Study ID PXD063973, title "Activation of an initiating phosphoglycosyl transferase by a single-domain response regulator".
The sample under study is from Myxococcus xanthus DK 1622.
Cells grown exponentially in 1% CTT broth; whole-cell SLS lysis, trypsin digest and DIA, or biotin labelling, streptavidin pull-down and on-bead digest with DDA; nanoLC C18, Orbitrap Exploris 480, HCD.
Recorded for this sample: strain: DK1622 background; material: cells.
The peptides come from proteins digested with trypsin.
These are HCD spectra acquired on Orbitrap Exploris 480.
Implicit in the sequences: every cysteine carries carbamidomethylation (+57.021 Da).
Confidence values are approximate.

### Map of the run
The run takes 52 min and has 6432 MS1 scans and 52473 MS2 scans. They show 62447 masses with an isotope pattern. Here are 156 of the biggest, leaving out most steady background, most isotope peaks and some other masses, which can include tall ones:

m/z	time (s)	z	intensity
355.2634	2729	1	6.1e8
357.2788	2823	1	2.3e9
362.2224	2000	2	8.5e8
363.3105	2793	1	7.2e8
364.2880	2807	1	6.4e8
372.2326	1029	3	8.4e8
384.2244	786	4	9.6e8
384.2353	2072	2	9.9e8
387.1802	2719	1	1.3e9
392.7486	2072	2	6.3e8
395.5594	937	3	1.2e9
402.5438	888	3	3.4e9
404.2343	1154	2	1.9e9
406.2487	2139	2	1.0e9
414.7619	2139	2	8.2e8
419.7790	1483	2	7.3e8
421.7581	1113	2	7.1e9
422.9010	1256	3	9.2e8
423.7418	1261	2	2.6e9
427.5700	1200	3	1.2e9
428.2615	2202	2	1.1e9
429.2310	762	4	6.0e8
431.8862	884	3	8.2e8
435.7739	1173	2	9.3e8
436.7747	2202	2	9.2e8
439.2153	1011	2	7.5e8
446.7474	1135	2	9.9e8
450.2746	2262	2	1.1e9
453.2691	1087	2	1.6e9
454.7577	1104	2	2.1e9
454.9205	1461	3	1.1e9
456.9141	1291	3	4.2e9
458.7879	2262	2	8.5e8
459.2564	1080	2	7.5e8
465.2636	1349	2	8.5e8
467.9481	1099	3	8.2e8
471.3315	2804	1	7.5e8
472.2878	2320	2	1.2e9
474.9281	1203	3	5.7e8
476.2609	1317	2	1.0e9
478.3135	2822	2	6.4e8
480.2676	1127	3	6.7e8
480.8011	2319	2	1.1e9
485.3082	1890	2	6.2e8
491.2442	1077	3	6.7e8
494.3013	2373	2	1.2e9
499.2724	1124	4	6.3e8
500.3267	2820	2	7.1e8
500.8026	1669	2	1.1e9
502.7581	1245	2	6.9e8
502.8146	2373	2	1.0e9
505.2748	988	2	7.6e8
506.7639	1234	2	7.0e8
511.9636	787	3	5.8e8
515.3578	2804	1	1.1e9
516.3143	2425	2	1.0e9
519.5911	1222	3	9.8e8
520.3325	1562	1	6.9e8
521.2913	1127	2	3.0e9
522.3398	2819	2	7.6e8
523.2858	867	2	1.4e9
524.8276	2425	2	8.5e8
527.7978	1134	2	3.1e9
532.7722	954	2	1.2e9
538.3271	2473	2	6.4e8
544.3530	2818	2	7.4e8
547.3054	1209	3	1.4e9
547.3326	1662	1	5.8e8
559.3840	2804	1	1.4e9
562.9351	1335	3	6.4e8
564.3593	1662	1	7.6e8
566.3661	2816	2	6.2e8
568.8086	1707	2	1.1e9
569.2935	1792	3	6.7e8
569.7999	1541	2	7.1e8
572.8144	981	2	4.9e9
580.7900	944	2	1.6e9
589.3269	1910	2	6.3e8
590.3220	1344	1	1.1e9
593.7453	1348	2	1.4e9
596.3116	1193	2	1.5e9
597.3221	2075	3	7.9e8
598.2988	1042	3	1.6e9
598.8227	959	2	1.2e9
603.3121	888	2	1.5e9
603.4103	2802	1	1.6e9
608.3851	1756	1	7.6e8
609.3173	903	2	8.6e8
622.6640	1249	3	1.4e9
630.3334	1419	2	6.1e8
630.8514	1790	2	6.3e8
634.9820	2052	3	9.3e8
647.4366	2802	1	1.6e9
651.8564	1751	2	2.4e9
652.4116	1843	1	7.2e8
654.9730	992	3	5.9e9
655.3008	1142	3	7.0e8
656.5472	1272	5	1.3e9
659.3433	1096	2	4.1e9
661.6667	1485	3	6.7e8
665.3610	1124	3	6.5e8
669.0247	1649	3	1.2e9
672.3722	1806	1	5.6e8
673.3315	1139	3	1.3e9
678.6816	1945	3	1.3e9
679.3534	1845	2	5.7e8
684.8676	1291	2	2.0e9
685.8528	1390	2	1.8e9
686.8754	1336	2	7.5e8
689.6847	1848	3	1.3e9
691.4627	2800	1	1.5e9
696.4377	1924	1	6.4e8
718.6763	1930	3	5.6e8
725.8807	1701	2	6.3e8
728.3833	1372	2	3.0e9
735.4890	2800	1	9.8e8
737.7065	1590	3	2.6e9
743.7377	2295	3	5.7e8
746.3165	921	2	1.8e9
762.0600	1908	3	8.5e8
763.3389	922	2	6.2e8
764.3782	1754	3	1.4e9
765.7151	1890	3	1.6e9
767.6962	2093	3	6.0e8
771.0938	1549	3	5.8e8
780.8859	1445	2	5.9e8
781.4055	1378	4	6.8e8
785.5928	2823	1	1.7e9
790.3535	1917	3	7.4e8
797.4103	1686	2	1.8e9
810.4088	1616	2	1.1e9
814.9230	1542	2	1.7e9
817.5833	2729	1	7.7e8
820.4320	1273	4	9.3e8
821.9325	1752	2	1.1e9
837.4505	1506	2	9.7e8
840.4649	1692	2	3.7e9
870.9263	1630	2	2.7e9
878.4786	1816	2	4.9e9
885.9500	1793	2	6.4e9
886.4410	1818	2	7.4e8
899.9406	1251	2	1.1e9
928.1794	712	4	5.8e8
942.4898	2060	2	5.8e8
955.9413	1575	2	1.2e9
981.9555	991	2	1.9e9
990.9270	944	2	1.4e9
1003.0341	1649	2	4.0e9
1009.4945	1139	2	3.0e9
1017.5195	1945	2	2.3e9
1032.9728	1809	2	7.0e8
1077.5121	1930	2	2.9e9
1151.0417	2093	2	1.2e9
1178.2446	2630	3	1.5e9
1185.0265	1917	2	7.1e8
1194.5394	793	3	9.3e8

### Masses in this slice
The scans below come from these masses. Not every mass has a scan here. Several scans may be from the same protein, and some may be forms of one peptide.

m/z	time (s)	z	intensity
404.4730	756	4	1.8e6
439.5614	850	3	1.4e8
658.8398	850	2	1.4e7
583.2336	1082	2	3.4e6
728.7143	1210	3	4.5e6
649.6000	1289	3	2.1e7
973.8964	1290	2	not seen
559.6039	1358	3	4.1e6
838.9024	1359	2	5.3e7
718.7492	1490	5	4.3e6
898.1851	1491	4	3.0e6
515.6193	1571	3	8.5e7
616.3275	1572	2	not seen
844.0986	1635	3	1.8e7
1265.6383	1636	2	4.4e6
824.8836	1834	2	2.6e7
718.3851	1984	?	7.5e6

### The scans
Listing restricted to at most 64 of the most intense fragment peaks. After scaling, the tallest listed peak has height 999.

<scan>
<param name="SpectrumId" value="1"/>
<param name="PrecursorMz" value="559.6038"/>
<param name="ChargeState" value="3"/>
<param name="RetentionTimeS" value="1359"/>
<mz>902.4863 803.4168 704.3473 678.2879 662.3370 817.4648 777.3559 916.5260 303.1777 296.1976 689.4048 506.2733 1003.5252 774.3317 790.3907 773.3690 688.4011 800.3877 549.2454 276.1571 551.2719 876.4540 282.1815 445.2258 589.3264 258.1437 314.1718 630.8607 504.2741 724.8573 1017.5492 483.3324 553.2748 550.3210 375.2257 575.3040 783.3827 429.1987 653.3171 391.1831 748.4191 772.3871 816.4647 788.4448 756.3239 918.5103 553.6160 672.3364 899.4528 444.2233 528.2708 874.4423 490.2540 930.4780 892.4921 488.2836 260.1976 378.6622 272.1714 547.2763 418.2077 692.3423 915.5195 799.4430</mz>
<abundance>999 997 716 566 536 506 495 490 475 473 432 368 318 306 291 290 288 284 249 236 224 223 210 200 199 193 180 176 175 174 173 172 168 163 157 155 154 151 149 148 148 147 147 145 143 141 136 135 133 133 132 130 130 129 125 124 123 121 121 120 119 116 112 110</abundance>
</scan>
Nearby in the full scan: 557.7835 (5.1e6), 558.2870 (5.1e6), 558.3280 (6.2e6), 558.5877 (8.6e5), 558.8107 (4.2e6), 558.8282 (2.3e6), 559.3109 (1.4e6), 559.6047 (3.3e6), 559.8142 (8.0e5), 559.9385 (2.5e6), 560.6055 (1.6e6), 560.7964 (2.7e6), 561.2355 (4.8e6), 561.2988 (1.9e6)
Peaks accounted for: y2 = 276.16; y3 = 391.18; y4 = 504.27; y5 = 575.30; y6 = 662.34; y7 = 790.39; y12 2+ = 653.32; b8 = 774.33; y2-H2O = 258.14; y7-H2O = 772.39; y7-NH3 = 773.37; b8-H2O = 756.32
Leading candidate: QGVSDDTALQSALDEK
How sure: 0.99
Protein: Phosphomethylpyrimidine synthase (thiC, Q1D4L3)

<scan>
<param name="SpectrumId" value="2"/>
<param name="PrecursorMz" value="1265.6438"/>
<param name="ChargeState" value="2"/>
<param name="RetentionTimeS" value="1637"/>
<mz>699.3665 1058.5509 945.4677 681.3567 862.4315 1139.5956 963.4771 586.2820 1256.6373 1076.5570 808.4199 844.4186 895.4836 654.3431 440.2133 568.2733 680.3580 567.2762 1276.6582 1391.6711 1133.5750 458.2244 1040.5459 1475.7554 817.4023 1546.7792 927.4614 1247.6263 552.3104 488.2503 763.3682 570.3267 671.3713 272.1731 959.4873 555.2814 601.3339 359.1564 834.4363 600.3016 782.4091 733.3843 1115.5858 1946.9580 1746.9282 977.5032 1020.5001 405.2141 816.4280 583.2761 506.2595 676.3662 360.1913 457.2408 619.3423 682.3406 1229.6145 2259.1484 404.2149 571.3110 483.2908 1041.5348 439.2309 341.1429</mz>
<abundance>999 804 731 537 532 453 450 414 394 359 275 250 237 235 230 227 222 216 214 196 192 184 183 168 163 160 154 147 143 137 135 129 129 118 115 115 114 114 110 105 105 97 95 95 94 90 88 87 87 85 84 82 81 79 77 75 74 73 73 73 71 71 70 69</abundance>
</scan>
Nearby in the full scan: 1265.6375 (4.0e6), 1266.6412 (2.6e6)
Peaks accounted for: y2 = 272.17; y11 = 1139.60; y12 = 1276.66; y14 = 1475.76; y15 = 1546.78; y17 = 1746.93; b13 = 1391.67; b18 = 1946.96; b22 = 2259.15; b5-NH3 = 567.28; prec-H2O 2+ = 1256.64
Leading candidate: ENLQVEASLAAQHPGQSWGAAIPR
How sure: 0.90
Protein: Phosphomethylpyrimidine synthase (thiC, Q1D4L3)

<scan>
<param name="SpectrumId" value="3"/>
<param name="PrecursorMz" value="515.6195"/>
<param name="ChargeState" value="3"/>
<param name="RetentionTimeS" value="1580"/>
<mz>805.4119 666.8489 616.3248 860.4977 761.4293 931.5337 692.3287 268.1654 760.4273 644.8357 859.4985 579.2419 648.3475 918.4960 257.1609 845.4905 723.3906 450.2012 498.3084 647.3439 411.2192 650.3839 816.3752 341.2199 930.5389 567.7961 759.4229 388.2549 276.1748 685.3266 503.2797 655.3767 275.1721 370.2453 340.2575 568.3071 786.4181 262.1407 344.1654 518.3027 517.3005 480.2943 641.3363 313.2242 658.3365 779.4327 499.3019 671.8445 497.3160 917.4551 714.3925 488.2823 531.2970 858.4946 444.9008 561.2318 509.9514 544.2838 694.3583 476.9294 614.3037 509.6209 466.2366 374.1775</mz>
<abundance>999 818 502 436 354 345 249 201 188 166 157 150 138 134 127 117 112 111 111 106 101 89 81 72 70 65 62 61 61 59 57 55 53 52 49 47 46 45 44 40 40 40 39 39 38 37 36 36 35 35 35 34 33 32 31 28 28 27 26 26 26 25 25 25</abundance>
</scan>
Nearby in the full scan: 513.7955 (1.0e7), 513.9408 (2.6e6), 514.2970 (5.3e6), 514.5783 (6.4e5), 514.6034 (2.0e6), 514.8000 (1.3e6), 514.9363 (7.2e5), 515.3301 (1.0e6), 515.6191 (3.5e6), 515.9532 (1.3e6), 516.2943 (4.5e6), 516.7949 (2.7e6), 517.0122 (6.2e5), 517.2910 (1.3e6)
Peaks accounted for: y4 = 488.28; y6 = 759.42; y8 2+ = 503.28; y9 2+ = 567.80; y10 2+ = 616.32; y10 3+ = 411.22; y11 2+ = 666.85; y11 3+ = 444.90; y12 2+ = 723.39; y11-NH3 2+ = 658.34; y12-H2O 2+ = 714.39; b11-H2O 2+ = 641.34; prec-H2O 3+ = 509.62; prec-NH3 3+ = 509.95
Leading candidate: VITPEFVRDEIAR
How sure: 0.99
Protein: Phosphomethylpyrimidine synthase (thiC, Q1D4L3)

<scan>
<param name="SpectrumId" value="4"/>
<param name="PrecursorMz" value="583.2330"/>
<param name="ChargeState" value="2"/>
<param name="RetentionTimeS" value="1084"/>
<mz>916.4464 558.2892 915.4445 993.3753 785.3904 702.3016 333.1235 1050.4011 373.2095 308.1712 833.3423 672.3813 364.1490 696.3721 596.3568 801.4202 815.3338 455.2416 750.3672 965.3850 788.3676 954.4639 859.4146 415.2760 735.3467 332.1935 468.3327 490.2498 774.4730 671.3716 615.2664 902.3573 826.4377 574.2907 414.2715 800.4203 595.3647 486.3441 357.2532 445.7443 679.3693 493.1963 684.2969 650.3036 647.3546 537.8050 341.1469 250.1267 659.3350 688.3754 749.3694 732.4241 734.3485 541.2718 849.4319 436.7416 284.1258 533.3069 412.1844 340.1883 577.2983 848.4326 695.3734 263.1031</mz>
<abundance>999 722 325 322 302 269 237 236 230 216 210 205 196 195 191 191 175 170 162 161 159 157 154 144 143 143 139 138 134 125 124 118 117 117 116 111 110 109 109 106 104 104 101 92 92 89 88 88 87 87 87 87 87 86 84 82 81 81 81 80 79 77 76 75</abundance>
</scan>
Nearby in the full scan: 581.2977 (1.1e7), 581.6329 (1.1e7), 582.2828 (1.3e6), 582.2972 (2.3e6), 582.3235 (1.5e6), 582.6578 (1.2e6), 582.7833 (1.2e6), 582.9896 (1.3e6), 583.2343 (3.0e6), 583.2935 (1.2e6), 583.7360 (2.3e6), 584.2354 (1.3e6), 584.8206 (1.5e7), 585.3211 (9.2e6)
Peaks accounted for: y3 = 333.12; b3 = 308.17; b4 = 455.24; b5 = 615.27; b6 = 702.30; b7 = 833.34; b8 = 993.38; b9 = 1050.40; b6-H2O = 684.30; b7-H2O = 815.33; a8 = 965.39
Leading candidate: VAHFCSMCGP
How sure: 0.99
Protein: Phosphomethylpyrimidine synthase (thiC, Q1D4L3)

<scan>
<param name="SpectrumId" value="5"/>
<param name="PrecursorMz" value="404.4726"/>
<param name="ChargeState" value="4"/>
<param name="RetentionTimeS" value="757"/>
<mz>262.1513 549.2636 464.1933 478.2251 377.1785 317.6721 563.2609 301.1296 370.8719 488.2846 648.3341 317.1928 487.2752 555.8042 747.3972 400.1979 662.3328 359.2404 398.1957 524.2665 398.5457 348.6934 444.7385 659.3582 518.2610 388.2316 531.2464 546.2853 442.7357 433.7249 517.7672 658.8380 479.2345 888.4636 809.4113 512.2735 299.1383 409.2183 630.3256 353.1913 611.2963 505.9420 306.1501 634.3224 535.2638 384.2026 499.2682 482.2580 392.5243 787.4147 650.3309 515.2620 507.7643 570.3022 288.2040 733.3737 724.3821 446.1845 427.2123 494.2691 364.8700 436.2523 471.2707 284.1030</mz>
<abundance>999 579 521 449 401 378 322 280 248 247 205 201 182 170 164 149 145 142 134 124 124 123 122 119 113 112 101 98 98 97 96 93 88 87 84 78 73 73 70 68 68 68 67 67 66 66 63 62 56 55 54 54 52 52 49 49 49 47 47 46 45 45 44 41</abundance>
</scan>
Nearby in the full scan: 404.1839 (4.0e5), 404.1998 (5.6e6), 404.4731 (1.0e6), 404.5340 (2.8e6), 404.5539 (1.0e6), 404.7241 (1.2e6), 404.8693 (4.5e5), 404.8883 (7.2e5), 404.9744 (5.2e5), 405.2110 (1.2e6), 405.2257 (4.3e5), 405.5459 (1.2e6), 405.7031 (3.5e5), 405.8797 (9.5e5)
Peaks accounted for: y3 = 409.22; y4 = 546.29; y5 = 659.36; y6 = 787.41; y7 = 888.46; y7 2+ = 444.74; y8 2+ = 494.27; y12 2+ = 658.84; y13 3+ = 482.26; y14 3+ = 505.94; y12-NH3 2+ = 650.33
Leading candidate: VAKSGANVTQLHYAR
How sure: 0.90
Protein: Phosphomethylpyrimidine synthase (thiC, Q1D4L3)

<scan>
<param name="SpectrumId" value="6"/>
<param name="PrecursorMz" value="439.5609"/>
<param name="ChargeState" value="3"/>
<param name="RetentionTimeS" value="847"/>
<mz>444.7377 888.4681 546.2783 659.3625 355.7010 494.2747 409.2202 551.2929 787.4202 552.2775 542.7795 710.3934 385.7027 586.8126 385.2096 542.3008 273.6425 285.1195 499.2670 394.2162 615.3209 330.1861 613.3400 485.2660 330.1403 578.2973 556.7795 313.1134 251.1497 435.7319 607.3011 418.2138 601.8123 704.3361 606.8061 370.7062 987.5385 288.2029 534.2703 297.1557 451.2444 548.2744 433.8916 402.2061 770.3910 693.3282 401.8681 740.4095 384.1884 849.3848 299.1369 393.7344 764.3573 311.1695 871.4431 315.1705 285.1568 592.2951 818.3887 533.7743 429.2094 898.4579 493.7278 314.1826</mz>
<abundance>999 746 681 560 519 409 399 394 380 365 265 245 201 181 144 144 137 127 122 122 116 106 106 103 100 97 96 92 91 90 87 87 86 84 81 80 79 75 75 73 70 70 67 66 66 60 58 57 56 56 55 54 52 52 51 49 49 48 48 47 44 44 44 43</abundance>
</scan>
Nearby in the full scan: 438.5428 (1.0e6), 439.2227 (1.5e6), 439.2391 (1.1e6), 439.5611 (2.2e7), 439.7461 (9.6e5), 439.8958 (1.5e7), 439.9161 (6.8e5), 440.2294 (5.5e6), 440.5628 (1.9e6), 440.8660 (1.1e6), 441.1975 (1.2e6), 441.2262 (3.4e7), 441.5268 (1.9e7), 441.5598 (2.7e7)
Relative to scan 5, the neutral mass is about 298.20 Da lighter. The peaks in common include scan 5's y3, y4, y5, y6, y7, y7 2+ and y8 2+.
Peaks accounted for: y3 = 409.22; y4 = 546.28; y4 2+ = 273.64; y5 = 659.36; y5 2+ = 330.19; y6 = 787.42; y6 2+ = 394.22; y7 = 888.47; y7 2+ = 444.74; y8 = 987.54; y8 2+ = 494.27; y9 2+ = 551.29; y10 2+ = 586.81; y11 2+ = 615.32; b4 = 330.14; b5 = 429.21; y6-NH3 = 770.39; y6-NH3 2+ = 385.70; y7-NH3 = 871.44; y7-H2O 2+ = 435.73; y8-H2O 2+ = 485.27; y9-NH3 2+ = 542.78; y10-NH3 2+ = 578.30; y11-NH3 2+ = 606.81; b4-NH3 = 313.11; internal-LH = 251.15; internal-ANV = 285.16
Leading candidate: SGANVTQLHYAR
How sure: 0.99
Protein: Phosphomethylpyrimidine synthase (thiC, Q1D4L3)

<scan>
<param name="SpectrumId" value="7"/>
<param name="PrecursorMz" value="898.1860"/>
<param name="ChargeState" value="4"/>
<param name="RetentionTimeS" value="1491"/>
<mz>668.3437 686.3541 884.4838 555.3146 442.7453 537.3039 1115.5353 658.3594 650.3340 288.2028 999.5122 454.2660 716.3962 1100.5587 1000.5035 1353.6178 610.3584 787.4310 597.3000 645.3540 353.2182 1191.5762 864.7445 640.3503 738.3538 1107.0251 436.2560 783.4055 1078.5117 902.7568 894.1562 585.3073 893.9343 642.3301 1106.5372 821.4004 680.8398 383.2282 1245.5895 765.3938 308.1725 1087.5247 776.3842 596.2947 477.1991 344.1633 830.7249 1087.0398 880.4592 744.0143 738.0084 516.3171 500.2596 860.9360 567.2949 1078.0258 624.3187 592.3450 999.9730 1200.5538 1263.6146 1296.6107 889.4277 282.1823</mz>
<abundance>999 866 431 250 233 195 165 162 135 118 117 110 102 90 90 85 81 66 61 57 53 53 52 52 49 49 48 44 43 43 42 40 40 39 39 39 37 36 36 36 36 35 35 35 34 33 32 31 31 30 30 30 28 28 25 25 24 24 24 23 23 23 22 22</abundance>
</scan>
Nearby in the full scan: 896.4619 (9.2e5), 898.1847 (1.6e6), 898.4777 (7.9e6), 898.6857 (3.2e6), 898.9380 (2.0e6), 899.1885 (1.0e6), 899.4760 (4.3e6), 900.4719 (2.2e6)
Peaks accounted for: y2 = 288.20; y4 = 516.32; y5 = 645.35; y6 = 716.40; y7 = 787.43; y8 = 884.48; y8 2+ = 442.75; y9 = 999.51; y9 2+ = 500.26; y10 = 1100.56; y11 = 1263.61; y12 2+ = 680.84; y31 4+ = 821.40; b3 = 308.17; b12 = 1191.58; b12 2+ = 596.29; b17 2+ = 860.94; b19 2+ = 999.97; b21 2+ = 1087.04; b22 2+ = 1115.54; b22 3+ = 744.01; b23 3+ = 776.38; b24 2+ = 1245.59; b24 3+ = 830.72; b26 2+ = 1353.62; b26 3+ = 902.76; b21-H2O 2+ = 1078.03; b21-NH3 2+ = 1078.51; b22-H2O 2+ = 1106.54; b22-NH3 2+ = 1107.03; prec-NH3 4+ = 893.93; internal-PYTD = 477.20
Leading candidate: LGHGPDAKETANPPVHVYDSSGPYTDPAAELDLR
How sure: 0.90
Protein: Phosphomethylpyrimidine synthase (thiC, Q1D4L3)

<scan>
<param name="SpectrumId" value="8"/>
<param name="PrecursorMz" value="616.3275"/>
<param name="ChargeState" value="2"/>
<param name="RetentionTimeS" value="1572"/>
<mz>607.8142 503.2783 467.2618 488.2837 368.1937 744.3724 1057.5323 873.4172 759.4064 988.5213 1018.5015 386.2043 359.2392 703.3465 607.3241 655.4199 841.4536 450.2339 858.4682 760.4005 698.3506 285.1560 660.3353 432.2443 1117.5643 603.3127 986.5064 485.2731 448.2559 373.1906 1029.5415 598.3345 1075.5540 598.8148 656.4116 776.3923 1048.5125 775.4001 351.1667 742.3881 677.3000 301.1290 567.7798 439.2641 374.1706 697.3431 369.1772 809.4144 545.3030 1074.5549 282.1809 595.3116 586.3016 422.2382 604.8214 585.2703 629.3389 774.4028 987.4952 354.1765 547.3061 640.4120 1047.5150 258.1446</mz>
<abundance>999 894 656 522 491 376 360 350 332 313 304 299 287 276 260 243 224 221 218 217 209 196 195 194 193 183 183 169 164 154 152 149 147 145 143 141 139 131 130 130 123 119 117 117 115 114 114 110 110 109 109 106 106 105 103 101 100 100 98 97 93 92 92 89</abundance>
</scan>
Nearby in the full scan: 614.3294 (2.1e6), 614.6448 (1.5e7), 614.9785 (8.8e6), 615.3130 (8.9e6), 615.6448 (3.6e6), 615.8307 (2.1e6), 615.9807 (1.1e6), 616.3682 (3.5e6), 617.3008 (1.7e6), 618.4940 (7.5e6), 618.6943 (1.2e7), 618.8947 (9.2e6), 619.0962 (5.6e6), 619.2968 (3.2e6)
Against scan 3, the neutral mass is about 313.20 Da lighter. Shared peaks include scan 3's y4, y6 and y8 2+.
Peaks accounted for: y3 = 359.24; y4 = 488.28; y5 = 603.31; y6 = 759.41; y7 = 858.47; y8 2+ = 503.28; b3 = 374.17; b5 = 629.34; b6 = 744.37; b7 = 873.42; b8 = 986.51; b9 = 1057.53; y6-NH3 = 742.39; y7-NH3 = 841.45; y8-NH3 = 988.52; y9-NH3 = 1117.56; a9 = 1029.54; prec-H2O 2+ = 607.32; prec-NH3 2+ = 607.81
Leading candidate: PEFVRDEIAR
How sure: 0.99
Protein: Phosphomethylpyrimidine synthase (thiC, Q1D4L3)

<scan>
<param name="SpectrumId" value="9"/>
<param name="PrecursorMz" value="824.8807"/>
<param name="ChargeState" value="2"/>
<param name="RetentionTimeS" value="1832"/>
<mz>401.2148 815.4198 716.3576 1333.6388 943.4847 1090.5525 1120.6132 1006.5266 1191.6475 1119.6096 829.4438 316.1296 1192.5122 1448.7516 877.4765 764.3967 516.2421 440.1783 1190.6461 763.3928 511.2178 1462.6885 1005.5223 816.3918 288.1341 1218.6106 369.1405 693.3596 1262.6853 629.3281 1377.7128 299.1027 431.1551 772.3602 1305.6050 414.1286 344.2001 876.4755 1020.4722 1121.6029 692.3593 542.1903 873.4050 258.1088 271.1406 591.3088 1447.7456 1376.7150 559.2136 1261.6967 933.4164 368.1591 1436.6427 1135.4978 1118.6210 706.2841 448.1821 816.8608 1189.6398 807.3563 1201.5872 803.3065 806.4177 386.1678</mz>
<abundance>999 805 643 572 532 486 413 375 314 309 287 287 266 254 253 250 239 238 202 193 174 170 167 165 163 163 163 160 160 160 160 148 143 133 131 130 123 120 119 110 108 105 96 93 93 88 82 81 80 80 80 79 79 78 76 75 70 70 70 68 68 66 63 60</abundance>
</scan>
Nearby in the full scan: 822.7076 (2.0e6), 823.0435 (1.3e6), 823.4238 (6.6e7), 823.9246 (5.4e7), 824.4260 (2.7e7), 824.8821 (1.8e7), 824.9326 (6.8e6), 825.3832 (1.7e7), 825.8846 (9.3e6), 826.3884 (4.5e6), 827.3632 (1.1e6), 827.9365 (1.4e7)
Peaks accounted for: y3 = 401.21; y4 = 516.24; y5 = 629.33; y6 = 716.36; y7 = 829.44; y8 = 943.48; y9 = 1090.55; y10 = 1218.61; y11 = 1333.64; y12 = 1462.69; b2 = 316.13; b3 = 431.16; b4 = 559.21; b5 = 706.28; b7 = 933.42; y10-NH3 = 1201.59; b4-NH3 = 542.19; b6-NH3 = 803.31; a2 = 288.13
Leading candidate: WEDQFNLSLDPER
How sure: 0.99
Protein: Phosphomethylpyrimidine synthase (thiC, Q1D4L3)
Probably co-isolated: QAADAALELATSSLER/2 at m/z 823.42, with b3 = 271.14; b4 = 386.17; y5 = 591.31; y6 = 692.36; y7 = 763.39; y8 = 876.48; y9 = 1005.52; y11 = 1189.64

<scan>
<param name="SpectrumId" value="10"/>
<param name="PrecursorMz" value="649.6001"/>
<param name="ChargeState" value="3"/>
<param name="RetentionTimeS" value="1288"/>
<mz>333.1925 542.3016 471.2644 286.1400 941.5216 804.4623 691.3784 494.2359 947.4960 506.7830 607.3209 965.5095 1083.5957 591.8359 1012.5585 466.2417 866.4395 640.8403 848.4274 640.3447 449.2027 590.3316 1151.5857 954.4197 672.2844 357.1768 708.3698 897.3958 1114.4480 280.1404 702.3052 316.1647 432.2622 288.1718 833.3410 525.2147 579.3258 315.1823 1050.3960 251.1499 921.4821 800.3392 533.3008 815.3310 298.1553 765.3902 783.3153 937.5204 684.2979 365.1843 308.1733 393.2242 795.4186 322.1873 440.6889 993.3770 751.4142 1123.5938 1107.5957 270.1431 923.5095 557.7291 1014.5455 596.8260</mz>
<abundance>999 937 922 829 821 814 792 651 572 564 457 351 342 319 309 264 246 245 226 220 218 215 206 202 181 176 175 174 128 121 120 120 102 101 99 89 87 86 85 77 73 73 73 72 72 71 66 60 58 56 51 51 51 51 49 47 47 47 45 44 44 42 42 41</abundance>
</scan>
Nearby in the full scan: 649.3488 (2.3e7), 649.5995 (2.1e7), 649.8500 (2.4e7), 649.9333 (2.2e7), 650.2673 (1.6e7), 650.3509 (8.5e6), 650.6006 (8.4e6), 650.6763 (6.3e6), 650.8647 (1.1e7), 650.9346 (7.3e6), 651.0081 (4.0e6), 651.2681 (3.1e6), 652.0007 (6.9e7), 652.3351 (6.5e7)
Relative to scan 4, this peptide measures about 781.33 Da heavier. The peaks in common include scan 4's b3, b6, b7, b8 and b9. Moved by the same mass: that scan's y3 to 1114.45 (y9 here).
Peaks accounted for: y3 = 365.18; y4 = 525.21; y5 = 672.28; y6 = 800.34; y7 = 897.40; y7 2+ = 449.20; y8 = 954.42; y9 = 1114.45; y9 2+ = 557.73; b3 = 308.17; b6 = 702.31; b7 = 833.34; b8 = 993.38; b9 = 1050.40; y6-NH3 = 783.32; y7-NH3 2+ = 440.69; b6-H2O = 684.30; b7-H2O = 815.33
Leading candidate: VAHFCSMCGPQFCSMK
How sure: 0.90
Protein: Phosphomethylpyrimidine synthase (thiC, Q1D4L3)

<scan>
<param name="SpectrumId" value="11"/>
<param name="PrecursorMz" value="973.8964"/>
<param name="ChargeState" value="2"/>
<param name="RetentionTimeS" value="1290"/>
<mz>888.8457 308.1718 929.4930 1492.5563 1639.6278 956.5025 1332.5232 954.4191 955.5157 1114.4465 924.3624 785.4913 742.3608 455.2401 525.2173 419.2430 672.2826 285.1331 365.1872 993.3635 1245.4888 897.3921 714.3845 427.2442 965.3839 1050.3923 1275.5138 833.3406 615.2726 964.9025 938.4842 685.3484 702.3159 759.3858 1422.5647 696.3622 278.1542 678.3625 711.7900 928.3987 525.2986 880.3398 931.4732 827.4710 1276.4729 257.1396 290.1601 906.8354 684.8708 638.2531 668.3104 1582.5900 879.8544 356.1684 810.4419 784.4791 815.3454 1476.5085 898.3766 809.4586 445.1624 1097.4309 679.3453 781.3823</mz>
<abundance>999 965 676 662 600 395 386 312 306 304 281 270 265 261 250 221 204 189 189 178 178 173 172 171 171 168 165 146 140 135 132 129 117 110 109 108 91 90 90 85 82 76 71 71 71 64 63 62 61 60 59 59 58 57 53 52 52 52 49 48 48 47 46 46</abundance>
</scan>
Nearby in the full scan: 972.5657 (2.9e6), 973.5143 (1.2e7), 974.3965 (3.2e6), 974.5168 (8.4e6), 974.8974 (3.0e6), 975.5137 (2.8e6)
Same neutral mass as scan 10, at another charge and at about the same time. The peaks in common include that scan's b8, b9, y3, y4, y5, y7, y8 and y9.
Peaks accounted for: y2 = 278.15; y3 = 365.19; y4 = 525.22; y5 = 672.28; y7 = 897.39; y8 = 954.42; y9 = 1114.45; y10 = 1245.49; y11 = 1332.52; y12 = 1492.56; y13 = 1639.63; y14 2+ = 888.85; y15 2+ = 924.36; b3 = 308.17; b4 = 455.24; b5 = 615.27; b6 = 702.32; b7 = 833.34; b8 = 993.36; b9 = 1050.39; b11 = 1275.51; b11 2+ = 638.25; b12 = 1422.56; b12 2+ = 711.79; b13 = 1582.59; y9-NH3 = 1097.43; y14-H2O 2+ = 879.85; y14-NH3 2+ = 880.34; b3-H2O = 290.16; b7-H2O = 815.35; a4 = 427.24; prec-H2O 2+ = 964.90; prec-NH3 2+ = 965.38; internal-HF-CO = 257.14; internal-HF = 285.13; internal-HFC = 445.16
Leading candidate: VAHFCSMCGPQFCSMK
How sure: 0.99
Protein: Phosphomethylpyrimidine synthase (thiC, Q1D4L3)

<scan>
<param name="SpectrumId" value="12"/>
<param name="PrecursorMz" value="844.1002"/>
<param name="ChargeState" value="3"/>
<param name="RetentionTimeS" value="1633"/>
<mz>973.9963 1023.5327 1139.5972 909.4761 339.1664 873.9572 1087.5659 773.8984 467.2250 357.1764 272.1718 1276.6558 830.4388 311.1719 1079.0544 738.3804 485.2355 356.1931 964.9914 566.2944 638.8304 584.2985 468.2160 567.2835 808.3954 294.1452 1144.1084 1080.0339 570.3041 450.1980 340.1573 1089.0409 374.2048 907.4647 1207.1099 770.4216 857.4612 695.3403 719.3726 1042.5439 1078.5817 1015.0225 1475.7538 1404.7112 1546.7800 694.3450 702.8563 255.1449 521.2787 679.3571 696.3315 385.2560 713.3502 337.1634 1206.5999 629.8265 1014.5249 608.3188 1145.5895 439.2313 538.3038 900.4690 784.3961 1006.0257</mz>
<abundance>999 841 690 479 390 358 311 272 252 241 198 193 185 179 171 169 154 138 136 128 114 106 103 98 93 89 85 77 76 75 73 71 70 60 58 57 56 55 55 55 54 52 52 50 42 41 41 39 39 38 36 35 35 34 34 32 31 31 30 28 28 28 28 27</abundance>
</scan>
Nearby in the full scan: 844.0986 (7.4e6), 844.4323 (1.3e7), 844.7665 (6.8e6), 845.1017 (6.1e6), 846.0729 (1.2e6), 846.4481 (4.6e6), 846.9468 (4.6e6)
The same neutral mass as scan 2, at another charge and at about the same time. The peaks in common include that scan's y2, y11, y12, y14 and y15.
Peaks accounted for: y2 = 272.17; y3 = 385.26; y7 = 770.42; y8 = 857.46; y10 = 1042.54; y11 = 1139.60; y11 2+ = 570.30; y12 = 1276.66; y12 2+ = 638.83; y13 = 1404.71; y13 2+ = 702.86; y14 = 1475.75; y14 2+ = 738.38; y15 = 1546.78; y15 2+ = 773.90; y16 2+ = 830.44; y17 2+ = 873.96; y18 2+ = 909.48; y19 2+ = 974.00; y20 2+ = 1023.53; y21 2+ = 1087.57; y22 2+ = 1144.11; b3 = 357.18; b4 = 485.24; b5 = 584.30; b6 = 713.35; y2-NH3 = 255.14; y12-H2O 2+ = 629.83; y13-NH3 2+ = 694.35; y18-H2O 2+ = 900.47; y19-H2O 2+ = 964.99; y20-H2O 2+ = 1014.52; y20-NH3 2+ = 1015.02; y21-NH3 2+ = 1079.05; b3-H2O = 339.17; b4-H2O = 467.23; b4-NH3 = 468.22; b5-H2O = 566.29; b5-NH3 = 567.28; b6-H2O = 695.34; internal-AQH = 337.16; internal-NLQ = 356.19
Leading candidate: ENLQVEASLAAQHPGQSWGAAIPR
How sure: 0.99
Protein: Phosphomethylpyrimidine synthase (thiC, Q1D4L3)

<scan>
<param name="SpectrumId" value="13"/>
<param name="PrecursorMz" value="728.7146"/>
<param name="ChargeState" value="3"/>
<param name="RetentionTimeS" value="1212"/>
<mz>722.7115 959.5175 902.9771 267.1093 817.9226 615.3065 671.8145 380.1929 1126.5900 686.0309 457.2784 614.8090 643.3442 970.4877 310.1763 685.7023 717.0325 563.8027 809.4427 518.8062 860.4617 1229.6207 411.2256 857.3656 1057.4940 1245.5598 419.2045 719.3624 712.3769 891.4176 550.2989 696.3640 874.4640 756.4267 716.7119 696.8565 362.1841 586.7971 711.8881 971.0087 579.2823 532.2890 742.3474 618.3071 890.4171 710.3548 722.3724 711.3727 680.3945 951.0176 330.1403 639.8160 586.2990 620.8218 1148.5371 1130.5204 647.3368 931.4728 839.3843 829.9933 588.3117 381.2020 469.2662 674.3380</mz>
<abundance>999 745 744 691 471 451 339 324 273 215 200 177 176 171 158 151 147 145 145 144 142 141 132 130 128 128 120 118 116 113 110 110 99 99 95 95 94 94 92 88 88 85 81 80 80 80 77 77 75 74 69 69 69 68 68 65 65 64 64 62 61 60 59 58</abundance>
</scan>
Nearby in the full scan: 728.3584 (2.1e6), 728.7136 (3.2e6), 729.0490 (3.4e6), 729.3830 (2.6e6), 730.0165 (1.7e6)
Peaks accounted for: y2 = 310.18; y3 = 411.23; y6 = 680.39; y7 = 809.44; y9 2+ = 518.81; y12 2+ = 711.89; y14 2+ = 817.92; y15 2+ = 874.46; y16 2+ = 902.98; y17 2+ = 959.52; y18 3+ = 685.70; b2 = 267.11; b3 = 380.19; b5 = 550.30; b10 = 1148.54; b3-H2O = 362.18; b4-H2O = 419.20; b5-H2O = 532.29; b10-H2O = 1130.52; prec-H2O 3+ = 722.71; y18 3+ isotope = 686.03
Leading candidate: EHLGLPDRDDVKEGVITYK
How sure: 0.99
Protein: Phosphomethylpyrimidine synthase (thiC, Q1D4L3)
Probably co-isolated: TNNPCLLGEPGVGK/2 at m/z 728.37, with b3 = 330.14; y5 = 457.28; y7 = 643.34; y8 = 756.43; y11 = 1126.59

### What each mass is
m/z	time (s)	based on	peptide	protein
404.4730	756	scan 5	VAKSGANVTQLHYAR	thiC
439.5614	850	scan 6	SGANVTQLHYAR	thiC
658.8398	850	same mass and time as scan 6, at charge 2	SGANVTQLHYAR	thiC
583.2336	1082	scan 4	VAHFCSMCGP	thiC
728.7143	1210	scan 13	EHLGLPDRDDVKEGVITYK	thiC
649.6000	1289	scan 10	VAHFCSMCGPQFCSMK	thiC
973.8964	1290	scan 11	VAHFCSMCGPQFCSMK	thiC
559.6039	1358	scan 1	QGVSDDTALQSALDEK	thiC
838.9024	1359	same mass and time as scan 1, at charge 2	QGVSDDTALQSALDEK	thiC
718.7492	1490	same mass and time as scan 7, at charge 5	LGHGPDAKETANPPVHVYDSSGPYTDPAAELDLR	thiC
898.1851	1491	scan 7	LGHGPDAKETANPPVHVYDSSGPYTDPAAELDLR	thiC
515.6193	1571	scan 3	VITPEFVRDEIAR	thiC
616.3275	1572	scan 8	PEFVRDEIAR	thiC
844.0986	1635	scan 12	ENLQVEASLAAQHPGQSWGAAIPR	thiC
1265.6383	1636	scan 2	ENLQVEASLAAQHPGQSWGAAIPR	thiC
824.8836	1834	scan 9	WEDQFNLSLDPER	thiC
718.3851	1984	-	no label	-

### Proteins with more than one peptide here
- Scans 1, 2, 3, 4, 5, 6, 7, 8, 9, 10, 11, 12 and 13: 11 peptides of Phosphomethylpyrimidine synthase (thiC, Q1D4L3). These scans cover residues 53-86, 136-150, 165-201, 492-510, 541-553, 569-584 and 596-611 of its 624 residues.